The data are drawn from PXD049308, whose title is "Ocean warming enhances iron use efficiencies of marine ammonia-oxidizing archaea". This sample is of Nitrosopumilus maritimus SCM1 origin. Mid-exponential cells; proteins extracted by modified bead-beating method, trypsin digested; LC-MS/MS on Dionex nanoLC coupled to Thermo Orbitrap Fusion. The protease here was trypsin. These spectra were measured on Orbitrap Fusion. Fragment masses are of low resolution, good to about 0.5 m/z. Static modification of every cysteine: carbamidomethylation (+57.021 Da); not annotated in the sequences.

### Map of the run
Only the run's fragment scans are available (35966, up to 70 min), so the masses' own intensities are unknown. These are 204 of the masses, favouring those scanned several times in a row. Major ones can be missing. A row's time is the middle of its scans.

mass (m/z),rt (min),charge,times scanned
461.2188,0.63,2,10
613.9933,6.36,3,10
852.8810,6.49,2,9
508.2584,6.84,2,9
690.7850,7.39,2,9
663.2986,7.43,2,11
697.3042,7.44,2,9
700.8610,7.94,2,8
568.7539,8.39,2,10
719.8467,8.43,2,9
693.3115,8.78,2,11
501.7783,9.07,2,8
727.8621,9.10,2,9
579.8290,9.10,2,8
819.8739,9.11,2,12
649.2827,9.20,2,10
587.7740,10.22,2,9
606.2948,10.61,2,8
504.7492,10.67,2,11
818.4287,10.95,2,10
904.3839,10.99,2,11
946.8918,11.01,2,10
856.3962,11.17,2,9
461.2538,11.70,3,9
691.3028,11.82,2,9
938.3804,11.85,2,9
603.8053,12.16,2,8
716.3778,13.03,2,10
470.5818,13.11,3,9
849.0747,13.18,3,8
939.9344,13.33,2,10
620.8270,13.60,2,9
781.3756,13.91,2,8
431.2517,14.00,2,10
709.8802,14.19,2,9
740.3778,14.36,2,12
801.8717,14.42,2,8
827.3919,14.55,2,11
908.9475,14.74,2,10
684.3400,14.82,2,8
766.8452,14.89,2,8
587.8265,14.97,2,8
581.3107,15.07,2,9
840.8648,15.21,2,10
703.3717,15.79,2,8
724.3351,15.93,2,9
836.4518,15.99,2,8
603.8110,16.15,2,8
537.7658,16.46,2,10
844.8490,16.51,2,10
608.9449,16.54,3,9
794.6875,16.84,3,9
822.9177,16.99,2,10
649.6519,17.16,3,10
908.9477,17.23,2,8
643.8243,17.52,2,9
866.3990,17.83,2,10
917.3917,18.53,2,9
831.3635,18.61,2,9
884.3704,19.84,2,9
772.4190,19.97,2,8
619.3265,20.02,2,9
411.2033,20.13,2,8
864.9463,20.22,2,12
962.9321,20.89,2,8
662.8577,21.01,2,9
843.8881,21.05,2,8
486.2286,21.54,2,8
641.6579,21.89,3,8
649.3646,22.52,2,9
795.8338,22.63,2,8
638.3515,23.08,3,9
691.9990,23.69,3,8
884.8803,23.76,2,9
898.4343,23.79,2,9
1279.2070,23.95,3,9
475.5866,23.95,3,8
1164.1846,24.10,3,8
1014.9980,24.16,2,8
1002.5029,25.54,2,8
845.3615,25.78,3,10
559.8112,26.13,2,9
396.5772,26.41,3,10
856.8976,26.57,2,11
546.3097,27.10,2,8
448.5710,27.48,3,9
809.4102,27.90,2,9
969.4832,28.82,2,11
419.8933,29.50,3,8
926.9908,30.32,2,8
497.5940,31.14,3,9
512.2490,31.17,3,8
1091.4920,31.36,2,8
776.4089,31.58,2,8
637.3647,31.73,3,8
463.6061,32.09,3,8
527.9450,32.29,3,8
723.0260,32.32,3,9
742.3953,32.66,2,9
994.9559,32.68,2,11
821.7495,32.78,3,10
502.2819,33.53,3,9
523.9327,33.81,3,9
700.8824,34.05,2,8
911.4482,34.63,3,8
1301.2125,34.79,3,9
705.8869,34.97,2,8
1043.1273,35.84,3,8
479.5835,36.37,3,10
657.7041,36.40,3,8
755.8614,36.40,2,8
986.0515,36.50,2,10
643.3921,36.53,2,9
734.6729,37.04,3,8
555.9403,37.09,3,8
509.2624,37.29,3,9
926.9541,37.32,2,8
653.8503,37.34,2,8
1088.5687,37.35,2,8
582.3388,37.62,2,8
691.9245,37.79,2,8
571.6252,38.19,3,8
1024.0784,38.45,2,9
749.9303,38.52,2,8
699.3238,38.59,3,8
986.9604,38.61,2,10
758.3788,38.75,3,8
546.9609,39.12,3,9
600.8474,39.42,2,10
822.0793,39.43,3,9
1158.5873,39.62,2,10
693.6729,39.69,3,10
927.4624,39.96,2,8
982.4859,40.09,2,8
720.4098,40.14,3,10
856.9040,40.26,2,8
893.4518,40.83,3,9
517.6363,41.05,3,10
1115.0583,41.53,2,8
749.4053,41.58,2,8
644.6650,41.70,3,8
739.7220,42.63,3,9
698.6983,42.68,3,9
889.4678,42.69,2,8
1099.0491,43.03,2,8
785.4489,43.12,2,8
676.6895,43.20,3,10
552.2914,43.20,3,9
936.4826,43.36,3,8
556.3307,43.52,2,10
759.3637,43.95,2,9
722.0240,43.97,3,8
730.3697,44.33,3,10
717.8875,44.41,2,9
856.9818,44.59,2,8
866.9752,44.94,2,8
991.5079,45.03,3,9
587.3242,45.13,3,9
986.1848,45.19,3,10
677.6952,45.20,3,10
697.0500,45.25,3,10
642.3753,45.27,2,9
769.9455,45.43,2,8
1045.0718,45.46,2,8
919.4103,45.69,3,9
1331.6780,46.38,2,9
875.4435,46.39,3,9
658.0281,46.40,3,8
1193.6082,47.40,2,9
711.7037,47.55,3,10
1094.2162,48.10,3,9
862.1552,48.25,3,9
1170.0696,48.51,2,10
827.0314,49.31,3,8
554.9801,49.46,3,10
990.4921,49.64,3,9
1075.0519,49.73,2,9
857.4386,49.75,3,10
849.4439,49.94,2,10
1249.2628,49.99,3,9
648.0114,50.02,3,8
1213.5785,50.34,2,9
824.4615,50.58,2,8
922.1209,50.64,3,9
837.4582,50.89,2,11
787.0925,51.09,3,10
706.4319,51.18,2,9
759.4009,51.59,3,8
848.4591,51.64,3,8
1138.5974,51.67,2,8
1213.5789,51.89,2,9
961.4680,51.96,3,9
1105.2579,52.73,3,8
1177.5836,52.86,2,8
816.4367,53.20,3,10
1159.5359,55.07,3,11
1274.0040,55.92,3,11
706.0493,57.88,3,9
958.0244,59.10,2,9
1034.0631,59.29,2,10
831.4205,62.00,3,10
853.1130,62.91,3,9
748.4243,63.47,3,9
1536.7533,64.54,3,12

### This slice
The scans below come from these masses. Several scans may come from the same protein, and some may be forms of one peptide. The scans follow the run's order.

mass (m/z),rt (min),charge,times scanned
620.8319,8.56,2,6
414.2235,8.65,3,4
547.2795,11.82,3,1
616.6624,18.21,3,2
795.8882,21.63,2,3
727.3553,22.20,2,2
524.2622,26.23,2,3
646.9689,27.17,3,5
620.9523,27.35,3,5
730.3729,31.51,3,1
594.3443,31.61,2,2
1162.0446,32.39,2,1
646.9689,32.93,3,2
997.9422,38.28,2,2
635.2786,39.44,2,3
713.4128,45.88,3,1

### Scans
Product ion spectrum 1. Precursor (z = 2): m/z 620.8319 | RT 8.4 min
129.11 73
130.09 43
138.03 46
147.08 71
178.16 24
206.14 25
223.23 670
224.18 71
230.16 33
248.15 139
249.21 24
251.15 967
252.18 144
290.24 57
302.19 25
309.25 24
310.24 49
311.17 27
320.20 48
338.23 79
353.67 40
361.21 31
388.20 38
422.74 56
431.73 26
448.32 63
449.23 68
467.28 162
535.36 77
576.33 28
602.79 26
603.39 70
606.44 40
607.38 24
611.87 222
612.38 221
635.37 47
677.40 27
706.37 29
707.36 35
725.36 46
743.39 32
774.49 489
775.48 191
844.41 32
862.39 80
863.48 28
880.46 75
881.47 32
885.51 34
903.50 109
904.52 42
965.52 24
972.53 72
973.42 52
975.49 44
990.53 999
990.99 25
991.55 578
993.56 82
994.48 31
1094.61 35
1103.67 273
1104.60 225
Assignment: HLSEPAASSLTK (confidence 0.99)
From: Secreted periplasmic Zn-dependent protease (Nmar_1638, A9A1L9)
Assigned peaks: 990.53 (y10), 251.15 (b2), 223.23 (a2), 774.49 (y8), 1103.67 (y11), 1104.60 (y11 iso1), 611.87 (prec-18(2+)), 775.48 (y8 iso1), 467.28 (b4), 248.15 (y2), 903.50 (y9), 993.56 (b10), 862.39 (b9-18), 338.23 (b3), 535.36 (y5), 880.46 (b9), 129.11 (y1-18), 972.53 (y10-18), 147.08 (y1), 449.23 (b4-18), 448.32 (y4), 973.42 (y10-18 iso1), 310.24 (a3), 320.20 (b3-18), 635.37 (b6), 975.49 (b10-18), 904.52 (y9 iso1), 606.44 (y6), 1094.61 (b11), 885.51 (y9-18), 230.16 (y2-18), 881.47 (b9 iso1), 361.21 (y3), 994.48 (b10 iso1), 706.37 (b7), 863.48 (b9-18 iso1), 677.40 (y7), 965.52 (a10)

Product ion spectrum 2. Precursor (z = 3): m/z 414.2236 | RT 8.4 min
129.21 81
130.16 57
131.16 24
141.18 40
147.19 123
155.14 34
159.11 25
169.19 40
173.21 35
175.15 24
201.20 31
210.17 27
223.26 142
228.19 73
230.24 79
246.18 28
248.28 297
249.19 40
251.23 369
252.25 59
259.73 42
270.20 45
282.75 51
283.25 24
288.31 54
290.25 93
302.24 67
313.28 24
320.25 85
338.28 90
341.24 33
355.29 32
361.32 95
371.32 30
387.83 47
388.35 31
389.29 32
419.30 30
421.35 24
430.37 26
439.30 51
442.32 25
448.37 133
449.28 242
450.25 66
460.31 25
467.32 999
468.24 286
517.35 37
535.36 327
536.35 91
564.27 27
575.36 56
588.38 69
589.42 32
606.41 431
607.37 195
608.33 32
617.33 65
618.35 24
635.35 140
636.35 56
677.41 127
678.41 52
Same neutral mass as scan 1, in a different charge state and at about the same time. The peaks in common include that scan's b6, y1, y2, y3, y4, y5, y6 and y7.
Assignment: HLSEPAASSLTK (confidence 0.99)
From: Secreted periplasmic Zn-dependent protease (Nmar_1638, A9A1L9)
Assigned peaks: 467.32 (b4), 606.41 (y6), 251.23 (b2), 535.36 (y5), 248.28 (y2), 468.24 (b4 iso1), 449.28 (b4-18), 607.37 (y6 iso1), 223.26 (a2), 635.35 (b6), 448.37 (y4), 677.41 (y7), 147.19 (y1), 361.32 (y3), 536.35 (y5 iso1), 338.28 (b3), 320.25 (b3-18), 129.21 (y1-18), 230.24 (y2-18), 450.25 (b4-18 iso1), 636.35 (b6 iso1), 678.41 (y7 iso1), 387.83 (y8(2+)), 517.35 (y5-18), 564.27 (b5), 430.37 (y4-18)

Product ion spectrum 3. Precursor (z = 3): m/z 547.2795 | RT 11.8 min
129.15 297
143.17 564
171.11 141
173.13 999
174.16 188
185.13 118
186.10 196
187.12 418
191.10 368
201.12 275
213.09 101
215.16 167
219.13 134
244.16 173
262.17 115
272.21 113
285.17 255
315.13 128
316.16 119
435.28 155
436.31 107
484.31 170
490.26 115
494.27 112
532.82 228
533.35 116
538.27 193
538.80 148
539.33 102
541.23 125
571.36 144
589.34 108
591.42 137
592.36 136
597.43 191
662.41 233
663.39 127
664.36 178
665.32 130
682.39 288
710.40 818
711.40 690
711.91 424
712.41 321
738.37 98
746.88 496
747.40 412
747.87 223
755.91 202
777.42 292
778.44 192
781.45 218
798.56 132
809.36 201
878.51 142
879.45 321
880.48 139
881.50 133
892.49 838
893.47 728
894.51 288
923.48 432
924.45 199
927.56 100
Assignment: FADEIHENLGNRPK (confidence 0.99)
From: UDP-glucose/GDP-mannose dehydrogenase (Nmar_0092, A9A131)
Assigned peaks: 746.88 (y13(2+)), 191.10 (a2), 129.15 (y1-18), 201.12 (b2-18 or y3(2+)), 532.82 (y9(2+)), 244.16 (y2), 571.36 (y5), 219.13 (b2), 798.56 (y7), 589.34 (y10(2+)), 927.56 (y8)

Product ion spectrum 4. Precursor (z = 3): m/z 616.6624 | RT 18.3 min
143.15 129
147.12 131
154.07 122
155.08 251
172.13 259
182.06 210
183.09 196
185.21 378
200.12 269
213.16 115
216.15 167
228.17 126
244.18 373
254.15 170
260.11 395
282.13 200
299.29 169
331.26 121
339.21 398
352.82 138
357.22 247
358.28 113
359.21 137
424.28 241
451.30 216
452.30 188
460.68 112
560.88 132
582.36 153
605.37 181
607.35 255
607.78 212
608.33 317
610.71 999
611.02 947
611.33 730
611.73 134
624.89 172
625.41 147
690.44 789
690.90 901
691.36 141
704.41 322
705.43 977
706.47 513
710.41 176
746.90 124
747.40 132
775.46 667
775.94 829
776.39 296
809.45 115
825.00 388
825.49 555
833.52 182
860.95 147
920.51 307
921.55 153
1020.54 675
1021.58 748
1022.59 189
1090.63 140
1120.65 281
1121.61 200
Assignment: QAVGIMQVTSKPYSNPK (confidence 0.99)
From: EVE domain-containing protein (Nmar_1486, A9A4S8)
Assigned peaks: 610.71 (prec-18(3+)), 705.43 (y6), 690.44 (y12(2+)), 1021.58 (y9), 775.46 (y14(2+)), 706.47 (y6 iso1), 339.21 (b4-17), 825.00 (y15(2+)), 244.18 (y2), 608.33 (y5), 920.51 (y8), 1120.65 (y10), 200.12 (b2), 172.13 (a2), 451.30 (b5-18), 182.06 (b2-18), 282.13 (b3-17), 1121.61 (y10 iso1), 1022.59 (y9 iso1), 833.52 (y7), 710.41 (b7-18), 624.89 (y11(2+)), 299.29 (b3), 582.36 (b6-18), 921.55 (y8 iso1), 860.95 (y16(2+)), 560.88 (y10(2+)), 147.12 (y1), 746.90 (y13(2+)), 809.45 (b8-18), 460.68 (y8(2+) or y12(3+))

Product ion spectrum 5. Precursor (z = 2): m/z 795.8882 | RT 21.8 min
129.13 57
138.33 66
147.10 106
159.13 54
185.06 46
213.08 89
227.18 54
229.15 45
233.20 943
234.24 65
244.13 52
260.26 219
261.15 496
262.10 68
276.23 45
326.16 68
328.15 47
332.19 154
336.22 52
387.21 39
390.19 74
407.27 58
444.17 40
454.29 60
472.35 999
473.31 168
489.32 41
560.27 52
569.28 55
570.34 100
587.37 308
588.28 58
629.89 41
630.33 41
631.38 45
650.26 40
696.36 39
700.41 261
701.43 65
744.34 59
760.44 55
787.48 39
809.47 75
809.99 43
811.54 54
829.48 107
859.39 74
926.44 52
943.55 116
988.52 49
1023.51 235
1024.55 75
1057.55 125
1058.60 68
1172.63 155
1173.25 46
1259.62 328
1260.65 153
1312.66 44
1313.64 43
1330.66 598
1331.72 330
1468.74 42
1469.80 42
Assignment: FIASDNNEIDPDIK (confidence 0.99)
From: UDP-glucose/GDP-mannose dehydrogenase (Nmar_0092, A9A131)
Assigned peaks: 472.35 (y4), 233.20 (a2), 1330.66 (y12), 261.15 (b2), 1259.62 (y11), 587.37 (y5), 700.41 (y6), 260.26 (y2), 473.31 (y4 iso1), 1172.63 (y10), 332.19 (b3), 1260.65 (y11 iso1), 1057.55 (y9), 943.55 (y8), 829.48 (y7), 147.10 (y1), 570.34 (y5-17), 1058.60 (y9 iso1), 701.43 (y6 iso1), 454.29 (y4-18), 744.34 (b7-18), 588.28 (y5 iso1), 129.13 (y1-18), 569.28 (y5-18), 811.54 (y7-18), 244.13 (b2-17), 926.44 (y8-17), 631.38 (b6-17), 1312.66 (y12-18)

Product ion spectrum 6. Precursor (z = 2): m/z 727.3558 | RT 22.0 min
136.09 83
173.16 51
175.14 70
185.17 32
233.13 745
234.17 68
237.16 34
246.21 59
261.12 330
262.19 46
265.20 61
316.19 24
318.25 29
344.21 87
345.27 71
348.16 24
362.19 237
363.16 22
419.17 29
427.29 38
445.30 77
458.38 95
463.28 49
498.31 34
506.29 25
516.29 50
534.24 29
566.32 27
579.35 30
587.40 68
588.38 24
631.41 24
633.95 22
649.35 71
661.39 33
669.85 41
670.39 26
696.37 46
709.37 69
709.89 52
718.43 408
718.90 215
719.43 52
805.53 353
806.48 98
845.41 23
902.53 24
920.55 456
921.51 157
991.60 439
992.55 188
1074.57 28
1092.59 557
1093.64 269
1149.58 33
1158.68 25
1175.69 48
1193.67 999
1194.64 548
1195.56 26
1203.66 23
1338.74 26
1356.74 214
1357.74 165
Assignment: PYTTADSMEIVAR (confidence 0.99)
From: Secreted periplasmic Zn-dependent protease (Nmar_1638, A9A1L9)
Assigned peaks: 1193.67 (y11), 233.13 (a2), 1092.59 (y10), 1194.64 (y11 iso1), 920.55 (y8), 991.60 (y9), 805.53 (y7), 261.12 (b2), 1093.64 (y10 iso1), 362.19 (b3), 1356.74 (y12), 992.55 (y9 iso1), 1357.74 (y12 iso1), 921.51 (y8 iso1), 806.48 (y7 iso1), 458.38 (y4), 344.21 (b3-18), 136.09 (imm Y), 445.30 (b4-18), 649.35 (b6), 175.14 (y1), 587.40 (y5), 246.21 (y2), 516.29 (b5-18), 463.28 (b4), 1175.69 (y11-18), 534.24 (b5), 1074.57 (y10-18), 1338.74 (y12-18), 506.29 (a5), 631.41 (b6-18), 902.53 (y8-18), 588.38 (y5 iso1), 363.16 (b3 iso1)

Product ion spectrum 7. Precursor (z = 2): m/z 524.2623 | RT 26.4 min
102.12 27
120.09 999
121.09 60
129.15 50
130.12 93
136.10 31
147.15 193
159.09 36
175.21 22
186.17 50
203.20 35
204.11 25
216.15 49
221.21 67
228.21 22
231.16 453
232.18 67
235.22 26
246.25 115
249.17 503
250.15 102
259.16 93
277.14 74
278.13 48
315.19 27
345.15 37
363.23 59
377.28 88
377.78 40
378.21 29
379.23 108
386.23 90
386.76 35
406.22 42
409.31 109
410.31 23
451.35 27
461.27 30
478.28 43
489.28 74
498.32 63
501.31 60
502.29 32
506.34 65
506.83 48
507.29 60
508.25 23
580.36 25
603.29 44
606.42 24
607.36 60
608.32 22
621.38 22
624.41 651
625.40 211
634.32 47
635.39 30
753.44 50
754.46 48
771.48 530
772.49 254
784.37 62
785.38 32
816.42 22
Assignment: EFFTNYVK (confidence 0.99)
From: Secreted periplasmic Zn-dependent protease (Nmar_1638, A9A1L9)
Assigned peaks: 120.09 (imm F), 624.41 (y5), 771.48 (y6), 249.17 (a2), 772.49 (y6 iso1), 625.40 (y5 iso1), 147.15 (y1), 246.25 (y2), 409.31 (y3), 259.16 (b2-18), 130.12 (y1-17), 386.23 (y6(2+)), 377.28 (y6-18(2+)), 277.14 (b2), 506.34 (y4-17), 784.37 (b6-18), 607.36 (y5-17), 129.15 (y1-18), 753.44 (y6-18), 406.22 (b3-18), 136.10 (imm Y), 102.12 (a1), 606.42 (y5-18), 410.31 (y3 iso1), 621.38 (b5-18), 228.21 (y2-18), 608.32 (y5-17 iso1)

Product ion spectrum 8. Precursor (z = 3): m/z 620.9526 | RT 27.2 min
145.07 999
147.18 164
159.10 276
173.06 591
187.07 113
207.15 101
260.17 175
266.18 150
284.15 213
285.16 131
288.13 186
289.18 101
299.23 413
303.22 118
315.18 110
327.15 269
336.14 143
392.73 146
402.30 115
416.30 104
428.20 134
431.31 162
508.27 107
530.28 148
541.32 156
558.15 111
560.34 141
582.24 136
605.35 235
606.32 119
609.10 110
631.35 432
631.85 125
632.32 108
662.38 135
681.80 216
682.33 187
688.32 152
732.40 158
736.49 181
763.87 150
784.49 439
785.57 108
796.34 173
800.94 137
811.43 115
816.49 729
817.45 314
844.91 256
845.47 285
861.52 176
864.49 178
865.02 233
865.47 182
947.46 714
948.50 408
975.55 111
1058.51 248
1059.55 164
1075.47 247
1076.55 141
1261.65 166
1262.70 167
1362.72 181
Assignment: TAYYTWQMGQAEFHK (confidence 0.99)
From: Secreted periplasmic Zn-dependent protease (Nmar_1638, A9A1L9)
Assigned peaks: 145.07 (a2), 816.49 (y7), 947.46 (y8), 173.06 (b2), 631.35 (y5), 948.50 (y8 iso1), 817.45 (y7 iso1), 159.10 (imm W), 844.91 (y13(2+)), 1058.51 (y9-17), 1075.47 (y9), 681.80 (y11(2+)), 284.15 (y2), 1362.72 (y11), 1261.65 (y10), 147.18 (y1), 1059.55 (y9-17 iso1), 431.31 (y3), 266.18 (y2-18), 336.14 (b3), 560.34 (y4), 1076.55 (y9 iso1), 582.24 (b5-18)

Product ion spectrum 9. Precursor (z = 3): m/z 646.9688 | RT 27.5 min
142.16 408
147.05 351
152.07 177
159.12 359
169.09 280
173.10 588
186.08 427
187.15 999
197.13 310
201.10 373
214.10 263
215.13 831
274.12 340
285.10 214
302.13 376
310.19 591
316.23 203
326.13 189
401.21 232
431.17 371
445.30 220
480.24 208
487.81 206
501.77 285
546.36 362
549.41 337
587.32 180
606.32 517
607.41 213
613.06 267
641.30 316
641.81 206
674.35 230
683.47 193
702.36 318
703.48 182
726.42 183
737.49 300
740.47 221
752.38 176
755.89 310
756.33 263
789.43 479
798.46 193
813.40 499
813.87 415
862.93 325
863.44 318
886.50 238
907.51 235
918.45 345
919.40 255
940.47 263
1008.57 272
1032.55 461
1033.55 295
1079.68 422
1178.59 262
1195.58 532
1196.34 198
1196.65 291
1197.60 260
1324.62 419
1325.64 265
Assignment: LTVDWEYNEDQHVYK (confidence 0.99)
From: Secreted periplasmic Zn-dependent protease (Nmar_1638, A9A1L9)
Assigned peaks: 187.15 (a2), 215.13 (b2), 310.19 (y2), 1195.58 (y9), 813.40 (y12(2+)), 789.43 (y6), 1032.55 (y8), 1324.62 (y10), 546.36 (y4), 159.12 (imm W), 147.05 (y1), 918.45 (y7), 862.93 (y13(2+)), 641.30 (prec-18(3+)), 755.89 (y11(2+)), 197.13 (b2-18), 1033.55 (y8 iso1), 1325.64 (y10 iso1), 1178.59 (y9-17), 919.40 (y7 iso1), 907.51 (b7), 674.35 (y5), 445.30 (b7-18(2+)), 726.42 (b6-18), 587.32 (a5)

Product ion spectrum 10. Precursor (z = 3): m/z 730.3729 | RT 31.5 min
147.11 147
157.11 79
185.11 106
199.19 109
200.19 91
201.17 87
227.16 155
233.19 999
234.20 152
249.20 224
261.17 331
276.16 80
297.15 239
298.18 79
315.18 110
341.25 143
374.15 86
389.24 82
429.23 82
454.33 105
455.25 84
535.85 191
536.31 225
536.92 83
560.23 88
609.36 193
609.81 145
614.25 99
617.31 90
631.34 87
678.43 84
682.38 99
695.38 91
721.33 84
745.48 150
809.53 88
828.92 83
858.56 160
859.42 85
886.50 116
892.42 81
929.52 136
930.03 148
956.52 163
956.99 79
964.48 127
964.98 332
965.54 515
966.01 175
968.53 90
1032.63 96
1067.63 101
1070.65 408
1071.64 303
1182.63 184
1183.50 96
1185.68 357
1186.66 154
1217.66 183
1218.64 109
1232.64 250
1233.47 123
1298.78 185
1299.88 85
Compared with scan 5, this peptide measures about 598.34 Da heavier. Shared peaks include that scan's b2 and y1. Shifted by that mass: scan 5's y2 to 858.56 (y7 here), y4 to 1070.65 (y9 here), y5 to 1185.68 (y10 here), y6 to 1298.78 (y11 here).
Assignment: FIASDNNEIDPDIKLDLEK (confidence 0.99)
From: UDP-glucose/GDP-mannose dehydrogenase (Nmar_0092, A9A131)
Assigned peaks: 233.19 (a2), 1070.65 (y9), 1185.68 (y10), 964.98 (y17(2+)), 261.17 (b2), 1071.64 (y9 iso1), 535.85 (y9(2+)), 1298.78 (y11), 858.56 (y7), 1186.66 (y10 iso1), 745.48 (y6), 147.11 (y1), 929.52 (y16(2+)), 617.31 (y5), 560.23 (b10(2+)), 631.34 (b6-17), 859.42 (y7 iso1), 1299.88 (y11 iso1), 828.92 (y14(2+)), 389.24 (y3), 276.16 (y2)

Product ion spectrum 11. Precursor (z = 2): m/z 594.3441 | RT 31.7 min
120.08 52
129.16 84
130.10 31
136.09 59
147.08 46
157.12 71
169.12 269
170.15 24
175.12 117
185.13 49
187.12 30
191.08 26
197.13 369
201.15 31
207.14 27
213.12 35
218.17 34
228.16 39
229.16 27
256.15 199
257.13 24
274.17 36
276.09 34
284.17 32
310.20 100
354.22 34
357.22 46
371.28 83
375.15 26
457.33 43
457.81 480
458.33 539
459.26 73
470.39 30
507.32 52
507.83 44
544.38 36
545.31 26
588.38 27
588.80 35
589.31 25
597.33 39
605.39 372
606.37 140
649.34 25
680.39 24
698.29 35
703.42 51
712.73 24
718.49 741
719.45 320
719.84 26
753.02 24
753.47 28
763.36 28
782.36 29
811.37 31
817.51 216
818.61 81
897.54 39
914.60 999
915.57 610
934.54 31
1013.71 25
Assignment: SSVPVLFSPVR (confidence 0.99)
From: UDP-glucose/GDP-mannose dehydrogenase (Nmar_0092, A9A131)
Assigned peaks: 914.60 (y8), 718.49 (y6), 915.57 (y8 iso1), 458.33 (y4), 457.81 (y8(2+)), 605.39 (y5), 719.45 (y6 iso1), 817.51 (y7 or b8), 256.15 (b3-18), 606.37 (y5 iso1), 175.12 (b2 or y1), 371.28 (b4 or y3), 459.26 (y4 iso1), 120.08 (imm F), 147.08 (a2), 470.39 (b5), 588.38 (y5-17)

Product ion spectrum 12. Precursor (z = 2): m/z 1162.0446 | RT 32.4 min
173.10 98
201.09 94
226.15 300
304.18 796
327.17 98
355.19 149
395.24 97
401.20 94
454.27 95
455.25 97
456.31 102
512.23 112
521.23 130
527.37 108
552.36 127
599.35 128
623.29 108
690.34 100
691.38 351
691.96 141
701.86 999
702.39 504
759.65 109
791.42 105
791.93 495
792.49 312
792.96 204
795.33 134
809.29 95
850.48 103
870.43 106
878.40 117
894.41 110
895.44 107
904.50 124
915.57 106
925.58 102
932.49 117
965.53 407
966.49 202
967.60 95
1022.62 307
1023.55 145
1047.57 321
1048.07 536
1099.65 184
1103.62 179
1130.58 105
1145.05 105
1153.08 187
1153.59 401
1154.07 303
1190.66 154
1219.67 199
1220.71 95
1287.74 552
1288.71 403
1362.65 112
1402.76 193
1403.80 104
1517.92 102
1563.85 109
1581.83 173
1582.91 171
Assignment: NDQYWVDGQGVEPIRFDER (confidence 0.90)
From: Secreted periplasmic Zn-dependent protease (Nmar_1638, A9A1L9)
Assigned peaks: 701.86 (y12(2+)), 304.18 (y2), 1047.57 (y17(2+)), 1402.76 (y12), 1153.08 (prec-18(2+)), 521.23 (b4), 904.50 (b7-17), 932.49 (y7), 759.65 (y13(2+)), 915.57 (y7-17), 1403.80 (y12 iso1), 1517.92 (y13), 690.34 (b5-17), 401.20 (y3-18)

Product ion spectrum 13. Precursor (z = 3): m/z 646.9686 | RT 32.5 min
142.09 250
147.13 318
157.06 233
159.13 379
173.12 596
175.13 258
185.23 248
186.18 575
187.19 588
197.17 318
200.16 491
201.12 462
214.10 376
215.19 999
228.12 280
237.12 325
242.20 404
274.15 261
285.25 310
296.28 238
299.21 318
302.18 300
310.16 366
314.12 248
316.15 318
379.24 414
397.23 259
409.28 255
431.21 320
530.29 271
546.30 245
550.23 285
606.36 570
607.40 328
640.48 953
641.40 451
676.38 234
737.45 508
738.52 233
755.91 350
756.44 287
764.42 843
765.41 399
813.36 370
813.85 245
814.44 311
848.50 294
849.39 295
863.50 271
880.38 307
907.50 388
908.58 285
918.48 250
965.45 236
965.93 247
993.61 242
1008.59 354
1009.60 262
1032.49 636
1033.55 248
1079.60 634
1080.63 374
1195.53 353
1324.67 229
Same precursor as scan 9, but 5 min later. Shared peaks include that scan's y2, y4, y7, y8, y9, y10, y11(2+) and y12(2+).
Assignment: LTVDWEYNEDQHVYK (confidence 0.99)
From: Secreted periplasmic Zn-dependent protease (Nmar_1638, A9A1L9)
Assigned peaks: 215.19 (b2), 1032.49 (y8), 187.19 (a2), 907.50 (b7), 159.13 (imm W), 813.36 (y12(2+)), 310.16 (y2), 1195.53 (y9), 755.91 (y11(2+)), 197.17 (b2-18), 147.13 (y1), 908.58 (b7 iso1), 274.15 (y4(2+)), 409.28 (y3), 918.48 (y7), 314.12 (b3), 1033.55 (y8 iso1), 546.30 (y4), 296.28 (b3-18), 1324.67 (y10)

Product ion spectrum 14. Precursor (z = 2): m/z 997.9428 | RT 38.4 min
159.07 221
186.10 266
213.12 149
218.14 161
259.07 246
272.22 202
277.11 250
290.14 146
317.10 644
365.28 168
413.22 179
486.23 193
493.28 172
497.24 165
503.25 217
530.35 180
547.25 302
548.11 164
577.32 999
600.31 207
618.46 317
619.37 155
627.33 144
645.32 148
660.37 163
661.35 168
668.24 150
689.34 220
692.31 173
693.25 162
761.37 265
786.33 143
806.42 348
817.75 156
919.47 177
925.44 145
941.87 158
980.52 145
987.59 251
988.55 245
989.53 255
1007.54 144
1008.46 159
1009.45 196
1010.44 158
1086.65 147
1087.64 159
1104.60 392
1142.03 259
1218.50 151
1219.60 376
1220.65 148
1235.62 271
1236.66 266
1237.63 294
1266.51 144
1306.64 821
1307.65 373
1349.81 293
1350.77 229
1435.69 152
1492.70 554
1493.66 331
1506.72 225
Assignment: NAMWWSDGQINDPDFAK (confidence 0.99)
From: Secreted periplasmic Zn-dependent protease (Nmar_1638, A9A1L9)
Assigned peaks: 577.32 (y5), 1306.64 (y12), 317.10 (b3), 1492.70 (y13), 1104.60 (y10), 1219.60 (y11), 1307.65 (y12 iso1), 806.42 (y7), 1493.66 (y13 iso1), 186.10 (b2), 159.07 (imm W), 689.34 (b5), 503.25 (b4), 486.23 (b4-17), 919.47 (y8), 692.31 (y6), 365.28 (y3), 661.35 (a5), 218.14 (y2), 1220.65 (y11 iso1)

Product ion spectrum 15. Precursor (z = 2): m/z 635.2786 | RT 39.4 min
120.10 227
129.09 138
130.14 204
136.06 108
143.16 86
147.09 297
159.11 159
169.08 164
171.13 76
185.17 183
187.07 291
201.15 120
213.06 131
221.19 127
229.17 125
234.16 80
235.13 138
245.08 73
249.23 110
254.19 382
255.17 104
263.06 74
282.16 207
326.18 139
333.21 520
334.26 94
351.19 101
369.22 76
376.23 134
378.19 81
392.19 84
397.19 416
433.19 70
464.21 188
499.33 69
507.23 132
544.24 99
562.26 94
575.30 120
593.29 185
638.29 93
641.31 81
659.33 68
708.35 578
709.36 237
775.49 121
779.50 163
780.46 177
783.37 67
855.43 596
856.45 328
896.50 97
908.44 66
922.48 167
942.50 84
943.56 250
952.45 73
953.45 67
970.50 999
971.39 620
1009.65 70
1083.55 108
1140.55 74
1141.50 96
Assignment: EGIDFDEMWK (confidence 0.99)
From: UDP-glucose/GDP-mannose dehydrogenase (Nmar_0092, A9A131)
Assigned peaks: 970.50 (y7), 971.39 (y7 iso1), 855.43 (y6), 708.35 (y5), 333.21 (y2), 397.19 (b4-18), 856.45 (y6 iso1), 147.09 (y1), 187.07 (b2), 709.36 (y5 iso1), 120.10 (imm F), 282.16 (b3-18), 130.14 (y1-17), 464.21 (y3), 593.29 (y4), 169.08 (b2-18), 129.09 (y1-18), 575.30 (y4-18), 1083.55 (y8), 544.24 (b5-18), 562.26 (b5), 1140.55 (y9), 952.45 (y7-18), 659.33 (b6-18)

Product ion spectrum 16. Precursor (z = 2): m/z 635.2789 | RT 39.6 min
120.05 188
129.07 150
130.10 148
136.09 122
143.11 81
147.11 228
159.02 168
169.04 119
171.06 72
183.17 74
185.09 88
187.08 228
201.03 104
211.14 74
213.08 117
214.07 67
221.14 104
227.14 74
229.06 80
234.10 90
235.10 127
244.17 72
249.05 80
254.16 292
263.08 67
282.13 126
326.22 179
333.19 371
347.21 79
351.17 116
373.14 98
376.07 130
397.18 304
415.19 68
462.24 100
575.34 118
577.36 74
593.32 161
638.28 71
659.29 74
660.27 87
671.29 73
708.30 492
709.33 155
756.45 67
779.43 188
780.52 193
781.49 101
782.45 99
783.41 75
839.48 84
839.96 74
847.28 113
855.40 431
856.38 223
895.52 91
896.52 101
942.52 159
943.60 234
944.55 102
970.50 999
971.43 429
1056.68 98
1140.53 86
The same precursor as scan 15 and at about the same time. The peaks in common include that scan's b2, y1, y2, y4, y5, y6, y7 and y9.
Assignment: EGIDFDEMWK (confidence 0.99)
From: UDP-glucose/GDP-mannose dehydrogenase (Nmar_0092, A9A131)
Assigned peaks: 970.50 (y7), 708.30 (y5), 855.40 (y6), 971.43 (y7 iso1), 333.19 (y2), 397.18 (b4-18), 187.08 (b2), 147.11 (y1), 856.38 (y6 iso1), 120.05 (imm F), 593.32 (y4), 709.33 (y5 iso1), 129.07 (y1-18), 282.13 (b3-18), 169.04 (b2-18), 575.34 (y4-18), 1140.53 (y9), 659.29 (b6-18), 415.19 (b4)

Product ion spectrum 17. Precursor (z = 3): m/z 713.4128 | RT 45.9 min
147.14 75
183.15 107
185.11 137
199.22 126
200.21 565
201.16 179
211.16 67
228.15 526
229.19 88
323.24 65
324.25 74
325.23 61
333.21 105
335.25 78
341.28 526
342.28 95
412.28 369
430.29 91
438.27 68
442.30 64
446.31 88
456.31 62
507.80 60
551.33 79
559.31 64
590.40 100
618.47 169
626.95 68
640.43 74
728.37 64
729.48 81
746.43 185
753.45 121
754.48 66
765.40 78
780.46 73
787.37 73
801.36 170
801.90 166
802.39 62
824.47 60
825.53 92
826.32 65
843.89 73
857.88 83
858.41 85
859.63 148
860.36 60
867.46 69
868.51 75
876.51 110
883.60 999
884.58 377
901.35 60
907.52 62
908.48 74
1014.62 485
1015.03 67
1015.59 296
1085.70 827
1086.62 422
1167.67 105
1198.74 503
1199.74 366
Assignment: unknown

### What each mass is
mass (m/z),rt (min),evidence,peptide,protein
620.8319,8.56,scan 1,HLSEPAASSLTK,Secreted periplasmic Zn-dependent protease (A9A1L9)
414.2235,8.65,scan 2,HLSEPAASSLTK,Secreted periplasmic Zn-dependent protease (A9A1L9)
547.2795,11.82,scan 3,FADEIHENLGNRPK,UDP-glucose/GDP-mannose dehydrogenase (A9A131)
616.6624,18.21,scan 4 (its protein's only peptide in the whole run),QAVGIMQVTSKPYSNPK,EVE domain-containing protein (A9A4S8) (rests on one peptide)
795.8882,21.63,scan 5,FIASDNNEIDPDIK,UDP-glucose/GDP-mannose dehydrogenase (A9A131)
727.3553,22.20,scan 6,PYTTADSMEIVAR,Secreted periplasmic Zn-dependent protease (A9A1L9)
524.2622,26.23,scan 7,EFFTNYVK,Secreted periplasmic Zn-dependent protease (A9A1L9)
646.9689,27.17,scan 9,LTVDWEYNEDQHVYK,Secreted periplasmic Zn-dependent protease (A9A1L9)
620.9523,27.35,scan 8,TAYYTWQMGQAEFHK,Secreted periplasmic Zn-dependent protease (A9A1L9)
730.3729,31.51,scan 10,FIASDNNEIDPDIKLDLEK,UDP-glucose/GDP-mannose dehydrogenase (A9A131)
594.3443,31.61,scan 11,SSVPVLFSPVR,UDP-glucose/GDP-mannose dehydrogenase (A9A131)
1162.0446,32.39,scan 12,NDQYWVDGQGVEPIRFDER,Secreted periplasmic Zn-dependent protease (A9A1L9)
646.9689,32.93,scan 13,LTVDWEYNEDQHVYK,Secreted periplasmic Zn-dependent protease (A9A1L9)
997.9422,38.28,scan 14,NAMWWSDGQINDPDFAK,Secreted periplasmic Zn-dependent protease (A9A1L9)
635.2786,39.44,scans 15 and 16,EGIDFDEMWK,UDP-glucose/GDP-mannose dehydrogenase (A9A131)
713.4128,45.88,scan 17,unlabelled,-

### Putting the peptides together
- Scans 1, 2, 6, 7, 8, 9, 12, 13 and 14: 7 peptides of Secreted periplasmic Zn-dependent protease (Nmar_1638, A9A1L9). These scans cover residues 193-222, 246-253, 286-297, 357-375, 474-486 and 542-558 of its 623 residues.
- Scans 3, 5, 10, 11, 15 and 16: 5 peptides of UDP-glucose/GDP-mannose dehydrogenase (Nmar_0092, A9A131). These scans cover residues 97-107, 123-141 and 184-207 of its 246 residues.